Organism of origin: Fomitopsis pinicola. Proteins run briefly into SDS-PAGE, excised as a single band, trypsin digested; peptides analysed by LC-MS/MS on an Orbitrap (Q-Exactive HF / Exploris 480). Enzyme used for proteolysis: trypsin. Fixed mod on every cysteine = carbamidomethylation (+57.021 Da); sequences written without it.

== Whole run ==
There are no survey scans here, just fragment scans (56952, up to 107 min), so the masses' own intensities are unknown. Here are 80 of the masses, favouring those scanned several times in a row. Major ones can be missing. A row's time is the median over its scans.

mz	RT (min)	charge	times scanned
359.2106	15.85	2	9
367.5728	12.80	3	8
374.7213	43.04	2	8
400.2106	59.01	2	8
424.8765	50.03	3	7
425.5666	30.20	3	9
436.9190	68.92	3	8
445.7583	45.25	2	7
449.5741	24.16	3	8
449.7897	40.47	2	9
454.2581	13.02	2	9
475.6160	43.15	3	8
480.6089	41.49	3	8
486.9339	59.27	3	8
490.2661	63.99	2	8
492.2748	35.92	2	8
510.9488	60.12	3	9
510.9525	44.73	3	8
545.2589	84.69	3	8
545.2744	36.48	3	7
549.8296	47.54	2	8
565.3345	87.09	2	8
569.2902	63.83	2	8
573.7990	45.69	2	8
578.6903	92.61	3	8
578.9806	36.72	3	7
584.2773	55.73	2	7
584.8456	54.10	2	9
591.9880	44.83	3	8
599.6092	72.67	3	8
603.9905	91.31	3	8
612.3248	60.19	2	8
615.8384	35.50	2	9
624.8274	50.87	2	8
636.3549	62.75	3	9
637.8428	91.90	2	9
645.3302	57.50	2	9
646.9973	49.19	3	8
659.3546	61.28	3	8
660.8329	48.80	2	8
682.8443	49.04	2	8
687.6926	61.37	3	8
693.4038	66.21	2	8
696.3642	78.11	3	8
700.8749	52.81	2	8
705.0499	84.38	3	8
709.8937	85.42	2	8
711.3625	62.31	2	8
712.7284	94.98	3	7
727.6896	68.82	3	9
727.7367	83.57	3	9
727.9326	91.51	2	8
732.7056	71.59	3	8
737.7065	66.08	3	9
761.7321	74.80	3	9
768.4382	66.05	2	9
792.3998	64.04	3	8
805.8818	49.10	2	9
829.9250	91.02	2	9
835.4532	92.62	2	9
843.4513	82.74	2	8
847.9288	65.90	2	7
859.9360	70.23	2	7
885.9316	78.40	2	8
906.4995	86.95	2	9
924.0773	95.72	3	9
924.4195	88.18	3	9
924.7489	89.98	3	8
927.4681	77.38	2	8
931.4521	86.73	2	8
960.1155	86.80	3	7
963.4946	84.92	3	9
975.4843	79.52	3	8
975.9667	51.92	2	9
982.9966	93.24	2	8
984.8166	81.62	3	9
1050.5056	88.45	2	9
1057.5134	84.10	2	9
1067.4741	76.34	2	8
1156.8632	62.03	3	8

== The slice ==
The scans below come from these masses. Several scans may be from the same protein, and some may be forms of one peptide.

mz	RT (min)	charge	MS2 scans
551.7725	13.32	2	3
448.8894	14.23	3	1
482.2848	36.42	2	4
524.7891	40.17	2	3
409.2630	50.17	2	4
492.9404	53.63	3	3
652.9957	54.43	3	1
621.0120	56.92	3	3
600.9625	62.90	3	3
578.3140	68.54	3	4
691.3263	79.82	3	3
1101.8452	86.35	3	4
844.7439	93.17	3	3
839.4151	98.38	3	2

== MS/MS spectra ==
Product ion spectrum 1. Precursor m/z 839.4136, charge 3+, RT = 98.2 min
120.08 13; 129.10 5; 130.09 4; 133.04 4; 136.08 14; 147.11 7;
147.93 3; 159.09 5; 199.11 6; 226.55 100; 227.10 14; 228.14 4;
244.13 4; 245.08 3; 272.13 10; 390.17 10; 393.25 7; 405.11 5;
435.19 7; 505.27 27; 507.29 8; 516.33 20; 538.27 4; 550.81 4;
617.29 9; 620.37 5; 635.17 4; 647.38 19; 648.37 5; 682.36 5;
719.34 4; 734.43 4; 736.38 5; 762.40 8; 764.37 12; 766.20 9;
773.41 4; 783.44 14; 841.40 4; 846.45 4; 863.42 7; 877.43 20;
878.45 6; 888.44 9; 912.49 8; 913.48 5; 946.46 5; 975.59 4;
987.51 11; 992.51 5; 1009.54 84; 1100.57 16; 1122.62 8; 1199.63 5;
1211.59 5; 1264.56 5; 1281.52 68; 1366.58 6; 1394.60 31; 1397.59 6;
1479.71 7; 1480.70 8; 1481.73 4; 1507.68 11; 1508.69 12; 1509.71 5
Peptide candidates:
1. RVFIMDDCEDLIPEYLNFVK	confident
From: Histidine kinase/HSP90-like ATPase domain-containing protein (FOMPIDRAFT_1109676, S8EQ62, Fomitopsis schrenkii)
Identified fragments: y8 (1009.54) | b10 (1281.52) | b11 (1394.60) | y8(2+) (505.27) | b4 (516.33) | b7 (877.43) | b5 (647.38) | int(PE) (227.10) | y6 (783.44) | Imm-Y (136.08) | Imm-F (120.08) | b12 isotope (1508.69) | b12 (1507.68) | int(PEY) (390.17) | int(PEYLN) (617.29) | b6 (762.40) | y4 (507.29) | y7 (912.49) | y9 (1122.62) | y3 (393.25) | y1 (147.11) | int(PE-CO) (199.11) | y8-NH3 (992.51) | int(DCE) (405.11) | y1-H2O (129.10) | y5 (620.37) | int(YLNF) (538.27) | int(LN) (228.14) | Imm-C(cam) (133.04) | y1-NH3 (130.09) | int(ED) (245.08)

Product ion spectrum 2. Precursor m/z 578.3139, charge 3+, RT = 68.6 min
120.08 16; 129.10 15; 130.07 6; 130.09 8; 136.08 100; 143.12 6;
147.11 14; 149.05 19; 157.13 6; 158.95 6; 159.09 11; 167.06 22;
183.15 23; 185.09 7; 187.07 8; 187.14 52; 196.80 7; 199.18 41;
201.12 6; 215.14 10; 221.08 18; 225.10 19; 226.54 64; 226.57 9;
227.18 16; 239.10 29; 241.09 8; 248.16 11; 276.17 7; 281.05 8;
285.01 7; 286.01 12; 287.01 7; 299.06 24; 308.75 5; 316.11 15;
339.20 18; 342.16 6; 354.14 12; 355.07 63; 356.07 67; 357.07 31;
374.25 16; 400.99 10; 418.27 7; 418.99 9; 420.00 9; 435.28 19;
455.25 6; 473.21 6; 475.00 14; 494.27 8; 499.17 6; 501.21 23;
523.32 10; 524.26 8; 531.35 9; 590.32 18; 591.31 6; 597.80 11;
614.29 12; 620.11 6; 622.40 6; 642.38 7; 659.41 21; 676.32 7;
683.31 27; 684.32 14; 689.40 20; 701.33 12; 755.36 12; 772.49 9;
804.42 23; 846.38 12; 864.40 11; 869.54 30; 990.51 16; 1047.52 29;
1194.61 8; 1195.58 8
Peptide candidates:
1. HSEFISYPIQLAVTK	confident
From: Histidine kinase/HSP90-like ATPase domain-containing protein (FOMPIDRAFT_1109676, S8EQ62, Fomitopsis schrenkii)
Identified fragments: Imm-Y (136.08) | y8 (869.54) | b6-H2O (683.31) | b4 (501.21) | y6 (659.41) | y8(2+) (435.28) | b2 (225.10) | int(PIQ) (339.20) | Imm-F (120.08) | y1-H2O (129.10) | y1 (147.11) | b5 (614.29) | b6 (701.33) | b3 (354.14) | b7-H2O (846.38) | b7 (864.40) | y2 (248.16) | int(PIQLA) (523.32) | y7 (772.49) | y5 (531.35) | y1-NH3 (130.09) | y6-NH3 (642.38) | y4 (418.27) | b6-H2O(2+) (342.16) | y4-NH3(2+) (201.12)
Likely interfering peptide: ILADEFGWDVTDARK [z=3] - b2 (227.18) | y3 (374.25) | y5 (590.32) | y6 (689.40) | y7 (804.42) | y9 (1047.52)

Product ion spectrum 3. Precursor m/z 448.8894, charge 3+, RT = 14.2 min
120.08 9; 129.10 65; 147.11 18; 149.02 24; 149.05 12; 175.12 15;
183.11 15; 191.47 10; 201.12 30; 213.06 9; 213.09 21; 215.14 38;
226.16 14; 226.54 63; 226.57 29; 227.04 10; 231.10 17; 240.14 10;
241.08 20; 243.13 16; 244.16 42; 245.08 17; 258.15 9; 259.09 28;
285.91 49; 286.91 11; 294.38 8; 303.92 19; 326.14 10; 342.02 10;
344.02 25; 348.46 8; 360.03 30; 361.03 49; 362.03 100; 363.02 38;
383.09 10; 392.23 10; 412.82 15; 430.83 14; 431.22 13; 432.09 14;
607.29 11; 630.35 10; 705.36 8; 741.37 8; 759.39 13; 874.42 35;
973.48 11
Peptide candidates:
1. IEEVDEEEKPK	confident
From: Histidine kinase/HSP90-like ATPase domain-containing protein (FOMPIDRAFT_1109676, S8EQ62, Fomitopsis schrenkii)
Identified fragments: y1-H2O (129.10) | y2 (244.16) | a2 (215.14) | y7 (874.42) | y1 (147.11) | b2 (243.13) | y2-H2O (226.16) | y6 (759.39) | y8 (973.48) | y5 (630.35) | y6-H2O (741.37)

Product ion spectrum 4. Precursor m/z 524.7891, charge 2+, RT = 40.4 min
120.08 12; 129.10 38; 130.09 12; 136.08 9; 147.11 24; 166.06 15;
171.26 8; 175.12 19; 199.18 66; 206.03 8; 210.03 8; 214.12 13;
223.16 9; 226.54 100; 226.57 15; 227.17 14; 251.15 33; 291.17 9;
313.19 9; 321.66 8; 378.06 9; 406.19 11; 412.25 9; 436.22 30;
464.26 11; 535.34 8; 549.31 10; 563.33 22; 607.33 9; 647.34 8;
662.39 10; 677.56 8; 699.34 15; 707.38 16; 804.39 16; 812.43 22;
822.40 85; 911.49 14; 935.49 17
Peptide candidates:
1. LIDTGIGMTK	possible
2. IIDTGIGMTK	possible
The sequence fits with Ile and with Leu.
From: Histidine kinase/HSP90-like ATPase domain-containing protein (FOMPIDRAFT_1109676, S8EQ62, Fomitopsis schrenkii)
Identified fragments (best match): y8 (822.40) | a2 (199.18) | y1-H2O (129.10) | y4 (436.22) | y1 (147.11) | y9 (935.49) | y7 (707.38) | y8-H2O (804.39) | b2 (227.17) | y1-NH3 (130.09) | y5 (549.31)
Likely interfering peptide: LHVNVVVIGHVDSGK [z=3] - b2 (251.15) | y3 (291.17) | y4 (406.19) | b4 (464.26) | b5 (563.33) | y7 (699.34) | y9 (911.49)

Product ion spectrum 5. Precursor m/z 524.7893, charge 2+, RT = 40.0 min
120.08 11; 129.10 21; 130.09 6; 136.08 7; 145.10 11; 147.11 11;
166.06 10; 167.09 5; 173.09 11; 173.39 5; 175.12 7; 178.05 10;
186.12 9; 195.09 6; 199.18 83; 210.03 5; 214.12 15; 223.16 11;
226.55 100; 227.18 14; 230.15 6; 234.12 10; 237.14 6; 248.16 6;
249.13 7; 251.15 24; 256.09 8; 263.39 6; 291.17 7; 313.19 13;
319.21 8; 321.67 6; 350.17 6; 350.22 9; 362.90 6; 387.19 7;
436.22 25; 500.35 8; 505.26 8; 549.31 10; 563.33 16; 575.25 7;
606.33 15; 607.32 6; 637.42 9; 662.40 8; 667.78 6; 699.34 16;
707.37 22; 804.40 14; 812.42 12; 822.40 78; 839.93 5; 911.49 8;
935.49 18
Peptide candidates:
1. LIDTGIGMTK	possible
2. IIDTGIGMTK	possible
The sequence fits with Ile and with Leu.
From: Histidine kinase/HSP90-like ATPase domain-containing protein (FOMPIDRAFT_1109676, S8EQ62, Fomitopsis schrenkii)
Identified fragments (best match): a2 (199.18) | y8 (822.40) | y4 (436.22) | y7 (707.37) | y1-H2O (129.10) | y9 (935.49) | y6 (606.33) | y8-H2O (804.40) | b2 (227.18) | y1 (147.11) | y5 (549.31) | int(IDTG) (387.19) | y1-NH3 (130.09) | y2-H2O (230.15) | y2 (248.16)
Likely interfering peptide: LHVNVVVIGHVDSGK [z=3] - b2 (251.15) | y3 (291.17) | b3 (350.22) | y5 (505.26) | b5 (563.33) | b6 (662.40) | y7 (699.34) | y8 (812.42) | y9 (911.49)

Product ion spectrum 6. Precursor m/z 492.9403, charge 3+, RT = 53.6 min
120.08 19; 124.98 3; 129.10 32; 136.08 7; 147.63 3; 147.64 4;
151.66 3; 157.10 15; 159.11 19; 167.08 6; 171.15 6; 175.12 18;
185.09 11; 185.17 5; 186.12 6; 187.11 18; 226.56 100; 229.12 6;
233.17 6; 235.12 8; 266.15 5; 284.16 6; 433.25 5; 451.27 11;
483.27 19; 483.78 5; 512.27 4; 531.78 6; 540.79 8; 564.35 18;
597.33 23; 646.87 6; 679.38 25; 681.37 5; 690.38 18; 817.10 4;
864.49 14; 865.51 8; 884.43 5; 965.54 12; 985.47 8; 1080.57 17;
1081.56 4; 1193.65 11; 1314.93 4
Peptide candidates:
1. PSVLDTGKDLYIR	confident
From: Histidine kinase/HSP90-like ATPase domain-containing protein (FOMPIDRAFT_1109676, S8EQ62, Fomitopsis schrenkii)
Identified fragments: y5 (679.38) | y10(2+) (597.33) | y8(2+) (483.27) | int(SV-CO) (159.11) | y12(2+) (690.38) | y4 (564.35) | y1 (175.12) | int(SV) (187.11) | y9 (1080.57) | a2 (157.10) | y7 (864.49) | y8 (965.54) | b2 (185.09) | y10 (1193.65) | y3 (451.27) | y9(2+) (540.79) | Imm-Y (136.08) | y11(2+) (646.87) | int(GK) (186.12) | b2-H2O (167.08) | int(LD) (229.12) | b3 (284.16) | y9-H2O(2+) (531.78) | b3-H2O (266.15) | y12-H2O(2+) (681.37) | y3-H2O (433.25) | b5 (512.27)

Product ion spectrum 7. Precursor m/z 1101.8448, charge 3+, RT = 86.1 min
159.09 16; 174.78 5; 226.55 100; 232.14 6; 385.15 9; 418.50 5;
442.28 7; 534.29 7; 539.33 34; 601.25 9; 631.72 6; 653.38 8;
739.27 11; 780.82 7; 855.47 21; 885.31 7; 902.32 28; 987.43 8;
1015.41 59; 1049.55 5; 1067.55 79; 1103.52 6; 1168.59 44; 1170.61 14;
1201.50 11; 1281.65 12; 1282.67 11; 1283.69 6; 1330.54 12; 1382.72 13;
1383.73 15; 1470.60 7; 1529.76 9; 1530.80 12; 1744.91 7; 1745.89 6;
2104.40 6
Peptide candidates:
1. HNDDEQYIWESAAGGTFTITPDTTNPPLGR	probable
From: Histidine kinase/HSP90-like ATPase domain-containing protein (FOMPIDRAFT_1109676, S8EQ62, Fomitopsis schrenkii)
Identified fragments: y10 (1067.55) | b8 (1015.41) | y11 (1168.59) | y5 (539.33) | b7 (902.32) | y8 (855.47) | Imm-W (159.09) | y13 isotope (1383.73) | y13 (1382.72) | b10 (1330.54) | b6 (739.27) | b9 (1201.50) | b9(2+) (601.25) | y6 (653.38) | a8 (987.43) | y10(2+) (534.29) | b7-NH3 (885.31) | y4 (442.28) | b12-H2O (1470.60) | y17 (1744.91) | y2 (232.14) | y10-H2O (1049.55)

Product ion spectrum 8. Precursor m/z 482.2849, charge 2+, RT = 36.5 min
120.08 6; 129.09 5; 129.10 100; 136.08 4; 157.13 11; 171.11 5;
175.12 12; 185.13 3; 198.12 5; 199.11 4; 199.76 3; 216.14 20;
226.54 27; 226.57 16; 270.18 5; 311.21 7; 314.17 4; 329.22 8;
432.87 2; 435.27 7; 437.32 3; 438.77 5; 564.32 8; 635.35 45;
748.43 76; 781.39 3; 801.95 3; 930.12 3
Peptide candidates:
1. SKLAEFLR	confident
From: Histidine kinase/HSP90-like ATPase domain-containing protein (FOMPIDRAFT_1109676, S8EQ62, Fomitopsis schrenkii)
Identified fragments: y6 (748.43) | y5 (635.35) | b2 (216.14) | y1 (175.12) | int(LA-CO) (157.13) | b3 (329.22) | y4 (564.32) | y3 (435.27) | b3-H2O (311.21) | Imm-F (120.08) | b2-H2O (198.12) | y7(2+) (438.77) | b2-NH3 (199.11) | int(LAE) (314.17) | int(LA) (185.13)

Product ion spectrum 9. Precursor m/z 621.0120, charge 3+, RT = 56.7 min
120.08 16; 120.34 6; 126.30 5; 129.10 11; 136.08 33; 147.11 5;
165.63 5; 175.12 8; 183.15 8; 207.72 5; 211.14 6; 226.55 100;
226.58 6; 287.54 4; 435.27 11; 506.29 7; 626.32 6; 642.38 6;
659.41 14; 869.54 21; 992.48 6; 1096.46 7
Against scan 2, the neutral mass is about 128.09 Da heavier. Shared peaks include scan 2's y1, y6, y8 and y8(2+). Shifted by that mass: scan 2's b7 to 992.48 (b8 here).
Peptide candidates:
1. KHSEFISYPIQLAVTK	possible
From: Histidine kinase/HSP90-like ATPase domain-containing protein (FOMPIDRAFT_1109676, S8EQ62, Fomitopsis schrenkii), if the peptide is right
Identified fragments: Imm-Y (136.08) | y8 (869.54) | Imm-F (120.08) | y6 (659.41) | y8(2+) (435.27) | y1-H2O (129.10) | y6-NH3 (642.38) | b8 (992.48) | y1 (147.11)

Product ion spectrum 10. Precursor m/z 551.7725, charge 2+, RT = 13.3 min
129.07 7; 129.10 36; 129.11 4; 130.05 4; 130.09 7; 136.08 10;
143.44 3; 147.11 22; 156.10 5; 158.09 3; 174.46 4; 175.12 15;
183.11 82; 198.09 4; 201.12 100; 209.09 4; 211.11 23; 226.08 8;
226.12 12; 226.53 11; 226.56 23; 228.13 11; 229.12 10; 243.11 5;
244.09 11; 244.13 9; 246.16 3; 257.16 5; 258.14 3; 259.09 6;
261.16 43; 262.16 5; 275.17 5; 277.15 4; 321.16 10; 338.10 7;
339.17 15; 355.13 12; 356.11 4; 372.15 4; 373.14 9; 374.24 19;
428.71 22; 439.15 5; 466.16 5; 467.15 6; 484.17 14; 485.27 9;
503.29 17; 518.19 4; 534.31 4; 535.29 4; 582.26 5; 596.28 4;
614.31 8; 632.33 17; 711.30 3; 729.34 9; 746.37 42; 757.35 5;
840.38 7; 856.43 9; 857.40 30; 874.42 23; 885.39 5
Peptide candidates:
1. EVQNEELNK	confident
From: Histidine kinase/HSP90-like ATPase domain-containing protein (FOMPIDRAFT_1109676, S8EQ62, Fomitopsis schrenkii)
Identified fragments: a2 (201.12) | y2 (261.16) | y6 (746.37) | y1-H2O (129.10) | y7-NH3 (857.40) | y7 (874.42) | b2-H2O (211.11) | y7-H2O(2+) (428.71) | y1 (147.11) | y3 (374.24) | y5 (632.33) | y4 (503.29) | b3-H2O (339.17) | int(NEE-H2O) (355.13) | int(VQ) (228.13) | int(NE) (244.09) | b2 (229.12) | y6-NH3 (729.34) | y2-NH3 (244.13) | y4-H2O (485.27) | int(NEE) (373.14) | int(NE-H2O) (226.08) | y5-H2O (614.31) | y1-NH3 (130.09) | int(EE) (259.09) | int(QN) (243.11) | b5-H2O (582.26)

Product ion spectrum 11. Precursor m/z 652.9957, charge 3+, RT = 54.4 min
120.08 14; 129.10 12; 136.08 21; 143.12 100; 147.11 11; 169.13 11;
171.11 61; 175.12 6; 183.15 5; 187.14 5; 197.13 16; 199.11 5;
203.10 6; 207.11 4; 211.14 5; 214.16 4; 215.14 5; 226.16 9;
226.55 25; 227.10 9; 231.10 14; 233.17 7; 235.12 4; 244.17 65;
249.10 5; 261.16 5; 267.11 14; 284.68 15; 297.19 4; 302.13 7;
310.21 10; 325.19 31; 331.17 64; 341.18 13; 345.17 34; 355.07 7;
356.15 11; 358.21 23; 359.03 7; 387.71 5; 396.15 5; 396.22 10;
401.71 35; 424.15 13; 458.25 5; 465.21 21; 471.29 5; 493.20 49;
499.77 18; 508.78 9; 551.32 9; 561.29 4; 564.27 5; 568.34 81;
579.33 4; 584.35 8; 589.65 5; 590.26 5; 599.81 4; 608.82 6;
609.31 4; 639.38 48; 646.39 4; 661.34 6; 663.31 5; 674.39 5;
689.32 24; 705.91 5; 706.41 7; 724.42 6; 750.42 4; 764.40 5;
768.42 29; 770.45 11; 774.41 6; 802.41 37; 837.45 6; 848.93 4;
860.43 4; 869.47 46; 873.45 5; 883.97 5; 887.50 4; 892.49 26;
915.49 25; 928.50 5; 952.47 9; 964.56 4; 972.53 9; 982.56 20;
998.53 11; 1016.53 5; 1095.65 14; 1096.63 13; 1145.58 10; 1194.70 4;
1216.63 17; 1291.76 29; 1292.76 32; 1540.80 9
Peptide candidates:
1. LFMKEDQLDYLEEKR	probable
From: Histidine kinase/HSP90-like ATPase domain-containing protein (FOMPIDRAFT_1109676, S8EQ62, Fomitopsis schrenkii)
Identified fragments: Imm-Y (136.08) | Imm-F (120.08) | y7 (952.47) | a2 (233.17) | y6 (837.45) | y1 (175.12) | b2 (261.16) | y5 (674.39) | y13(2+) (848.93) | y4 (561.29)
Likely interfering peptide: VAPEEHPVLLTEAPLNPK [z=3] - y1 (147.11) | b2 (171.11) | y2 (244.17) | y3 (358.21) | y4 (471.29) | y5 (568.34) | y6 (639.38) | b6 (663.31) | y7 (768.42) | y8 (869.47) | y9 (982.56) | y10 (1095.65) | y12 (1291.76)

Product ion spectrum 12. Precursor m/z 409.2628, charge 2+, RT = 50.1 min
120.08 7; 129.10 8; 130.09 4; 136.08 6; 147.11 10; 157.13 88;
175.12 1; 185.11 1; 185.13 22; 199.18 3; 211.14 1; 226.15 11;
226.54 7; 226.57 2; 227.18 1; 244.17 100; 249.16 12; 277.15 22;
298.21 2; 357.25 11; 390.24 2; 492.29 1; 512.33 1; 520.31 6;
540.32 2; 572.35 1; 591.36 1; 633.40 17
Peptide candidates:
1. AILYIPK	confident
From: Histidine kinase/HSP90-like ATPase domain-containing protein (FOMPIDRAFT_1109676, S8EQ62, Fomitopsis schrenkii)
Identified fragments: y2 (244.17) | a2 (157.13) | b2 (185.13) | int(LY) (277.15) | y5 (633.40) | int(LY-CO) (249.16) | y3 (357.25) | y2-H2O (226.15) | y1 (147.11) | y1-H2O (129.10) | y4 (520.31) | Imm-Y (136.08) | y1-NH3 (130.09) | int(ILY) (390.24) | b3 (298.21) | int(IP) (211.14)

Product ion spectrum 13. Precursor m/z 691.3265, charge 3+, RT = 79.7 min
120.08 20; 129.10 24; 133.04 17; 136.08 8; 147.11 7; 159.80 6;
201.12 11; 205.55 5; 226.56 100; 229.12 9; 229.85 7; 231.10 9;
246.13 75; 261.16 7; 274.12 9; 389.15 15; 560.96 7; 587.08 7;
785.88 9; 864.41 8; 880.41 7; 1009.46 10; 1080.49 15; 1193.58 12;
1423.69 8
Peptide candidates:
1. CLDLFTEIAEDKDNFNK	confident
From: Histidine kinase/HSP90-like ATPase domain-containing protein (FOMPIDRAFT_1109676, S8EQ62, Fomitopsis schrenkii)
Identified fragments: a2 (246.13) | y1-H2O (129.10) | Imm-F (120.08) | a1 (133.04) | b3 (389.15) | y9 (1080.49) | y10 (1193.58) | y8 (1009.46) | int(TE) (231.10) | y13(2+) (785.88) | b2 (274.12) | y12 (1423.69) | y2 (261.16) | y1 (147.11) | y7 (880.41)

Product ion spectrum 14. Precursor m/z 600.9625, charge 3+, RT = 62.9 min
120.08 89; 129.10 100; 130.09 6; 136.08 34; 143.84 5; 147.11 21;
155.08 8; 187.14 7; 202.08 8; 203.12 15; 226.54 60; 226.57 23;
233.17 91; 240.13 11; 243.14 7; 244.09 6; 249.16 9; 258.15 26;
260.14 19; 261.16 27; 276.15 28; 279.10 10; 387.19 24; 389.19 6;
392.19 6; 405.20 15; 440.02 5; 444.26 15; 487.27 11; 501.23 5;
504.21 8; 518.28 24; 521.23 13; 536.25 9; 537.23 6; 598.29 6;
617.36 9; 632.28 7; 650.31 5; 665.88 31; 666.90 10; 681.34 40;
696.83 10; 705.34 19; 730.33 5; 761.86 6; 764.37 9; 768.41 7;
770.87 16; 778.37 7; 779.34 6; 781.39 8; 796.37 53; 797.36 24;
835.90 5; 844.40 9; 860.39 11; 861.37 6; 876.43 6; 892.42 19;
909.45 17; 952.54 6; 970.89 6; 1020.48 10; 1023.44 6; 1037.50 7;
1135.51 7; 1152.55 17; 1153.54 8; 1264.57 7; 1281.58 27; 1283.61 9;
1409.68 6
Compared with scan 11, this peptide measures about 156.10 Da lighter. Recurring here: scan 11's b2. Moved by the same mass, divided by the ion's charge: that scan's y4 to 405.20 (y3 here), y5 to 518.28 (y4 here), y6 to 681.34 (y5 here), y7 to 796.37 (y6 here), y13(2+) to 770.87 (y12(2+) here).
Peptide candidates:
1. LFMKEDQLDYLEEK	confident
From: Histidine kinase/HSP90-like ATPase domain-containing protein (FOMPIDRAFT_1109676, S8EQ62, Fomitopsis schrenkii)
Identified fragments: y1-H2O (129.10) | a2 (233.17) | Imm-F (120.08) | y6 (796.37) | y5 (681.34) | Imm-Y (136.08) | y2 (276.15) | b2 (261.16) | y10 (1281.58) | y2-H2O (258.15) | y4 (518.28) | y3-H2O (387.19) | y1 (147.11) | b7 (892.42) | int(MK) (260.14) | y11(2+) (705.34) | y7 (909.45) | y9 (1152.55) | y12(2+) (770.87) | y3 (405.20) | y11-NH3(2+) (696.83) | y8-NH3 (1020.48) | int(DY) (279.10) | b10 (1283.61) | b6 (764.37) | int(FMKE) (536.25) | y13(2+) (844.40) | int(MKED) (504.21) | y9-NH3 (1135.51) | y10-NH3 (1264.57) | int(LE) (243.14) | int(DQ) (244.09) | y12-H2O(2+) (761.86) | y11 (1409.68) | y1-NH3 (130.09) | int(KEDQ) (501.23)

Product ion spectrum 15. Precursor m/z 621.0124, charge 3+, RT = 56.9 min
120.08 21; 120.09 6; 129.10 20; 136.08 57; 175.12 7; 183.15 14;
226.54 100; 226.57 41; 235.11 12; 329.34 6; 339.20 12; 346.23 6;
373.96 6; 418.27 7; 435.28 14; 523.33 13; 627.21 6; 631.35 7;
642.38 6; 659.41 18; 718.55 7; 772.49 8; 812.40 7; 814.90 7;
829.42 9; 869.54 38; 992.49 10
Against scan 2, the neutral mass is about 128.10 Da heavier. Shared peaks include that scan's y4, y6, y7, y8 and y8(2+). Shifted by that mass: scan 2's b6 to 829.42 (b7 here), b7 to 992.49 (b8 here).
Peptide candidates:
1. KHSEFISYPIQLAVTK	probable
From: Histidine kinase/HSP90-like ATPase domain-containing protein (FOMPIDRAFT_1109676, S8EQ62, Fomitopsis schrenkii)
Identified fragments: Imm-Y (136.08) | y8 (869.54) | Imm-F (120.08) | y1-H2O (129.10) | y6 (659.41) | y8(2+) (435.28) | int(PIQLA) (523.33) | int(PIQ) (339.20) | b8 (992.49) | b7 (829.42) | y7 (772.49) | b7-NH3 (812.40) | y4 (418.27) | y6-NH3 (642.38)

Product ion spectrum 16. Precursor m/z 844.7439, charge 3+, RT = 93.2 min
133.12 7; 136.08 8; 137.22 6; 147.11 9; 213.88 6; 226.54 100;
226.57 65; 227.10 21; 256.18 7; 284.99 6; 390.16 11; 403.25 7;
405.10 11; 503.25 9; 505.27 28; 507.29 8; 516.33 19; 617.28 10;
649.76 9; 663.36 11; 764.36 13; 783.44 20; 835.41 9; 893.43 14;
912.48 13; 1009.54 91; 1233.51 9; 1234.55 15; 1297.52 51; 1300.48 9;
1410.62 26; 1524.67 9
Relative to scan 1, the neutral mass is about 15.99 Da heavier. Shared peaks include that scan's b4, y1, y4, y6, y7, y8 and y8(2+). Shifted by that mass: scan 1's b5 to 663.36, b7 to 893.43, b10 to 1297.52, b11 to 1410.62.
Peptide candidates:
1. RVFIM[+15.9949]DDCEDLIPEYLNFVK	confident
From: Histidine kinase/HSP90-like ATPase domain-containing protein (FOMPIDRAFT_1109676, S8EQ62, Fomitopsis schrenkii)
Identified fragments: y8 (1009.54) | b10 (1297.52) | y8(2+) (505.27) | b11 (1410.62) | int(PE) (227.10) | y6 (783.44) | b4 (516.33) | b7 (893.43) | y7 (912.48) | int(PEYLNF) (764.36) | int(PEY) (390.16) | b5 (663.36) | b10-CH4SO (1233.51) | y1 (147.11) | int(IPEY) (503.25) | y4 (507.29) | Imm-Y (136.08) | b3 (403.25) | b2 (256.18)

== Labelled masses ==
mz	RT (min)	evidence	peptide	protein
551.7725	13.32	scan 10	EVQNEELNK	Histidine kinase/HSP90-like ATPase domain-containing protein (S8EQ62)
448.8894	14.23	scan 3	IEEVDEEEKPK	Histidine kinase/HSP90-like ATPase domain-containing protein (S8EQ62)
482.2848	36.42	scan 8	SKLAEFLR	Histidine kinase/HSP90-like ATPase domain-containing protein (S8EQ62)
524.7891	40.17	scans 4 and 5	LIDTGIGMTK (I or L uncertain)	Histidine kinase/HSP90-like ATPase domain-containing protein (S8EQ62)
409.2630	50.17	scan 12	AILYIPK	Histidine kinase/HSP90-like ATPase domain-containing protein (S8EQ62)
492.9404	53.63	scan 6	PSVLDTGKDLYIR	Histidine kinase/HSP90-like ATPase domain-containing protein (S8EQ62)
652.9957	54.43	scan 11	LFMKEDQLDYLEEKR	Histidine kinase/HSP90-like ATPase domain-containing protein (S8EQ62)
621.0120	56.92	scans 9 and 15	KHSEFISYPIQLAVTK	Histidine kinase/HSP90-like ATPase domain-containing protein (S8EQ62)
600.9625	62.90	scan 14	LFMKEDQLDYLEEK	Histidine kinase/HSP90-like ATPase domain-containing protein (S8EQ62)
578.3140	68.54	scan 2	HSEFISYPIQLAVTK	Histidine kinase/HSP90-like ATPase domain-containing protein (S8EQ62)
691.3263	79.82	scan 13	CLDLFTEIAEDKDNFNK	Histidine kinase/HSP90-like ATPase domain-containing protein (S8EQ62)
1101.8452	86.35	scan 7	HNDDEQYIWESAAGGTFTITPDTTNPPLGR	Histidine kinase/HSP90-like ATPase domain-containing protein (S8EQ62)
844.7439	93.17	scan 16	RVFIM[+15.9949]DDCEDLIPEYLNFVK	Histidine kinase/HSP90-like ATPase domain-containing protein (S8EQ62)
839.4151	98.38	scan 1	RVFIMDDCEDLIPEYLNFVK	Histidine kinase/HSP90-like ATPase domain-containing protein (S8EQ62)

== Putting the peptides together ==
- Scans 1, 2, 3, 4, 5, 6, 7, 8, 10, 11, 12, 13, 14, 15 and 16: 13 peptides of Histidine kinase/HSP90-like ATPase domain-containing protein (FOMPIDRAFT_1109676, S8EQ62, Fomitopsis schrenkii). These scans cover residues 53-65, 77-86, 140-169, 175-189, 196-211, 238-248, 257-265, 312-318, 340-359, 393-409 and 430-437 of its 702 residues. Scan 9 may belong here too.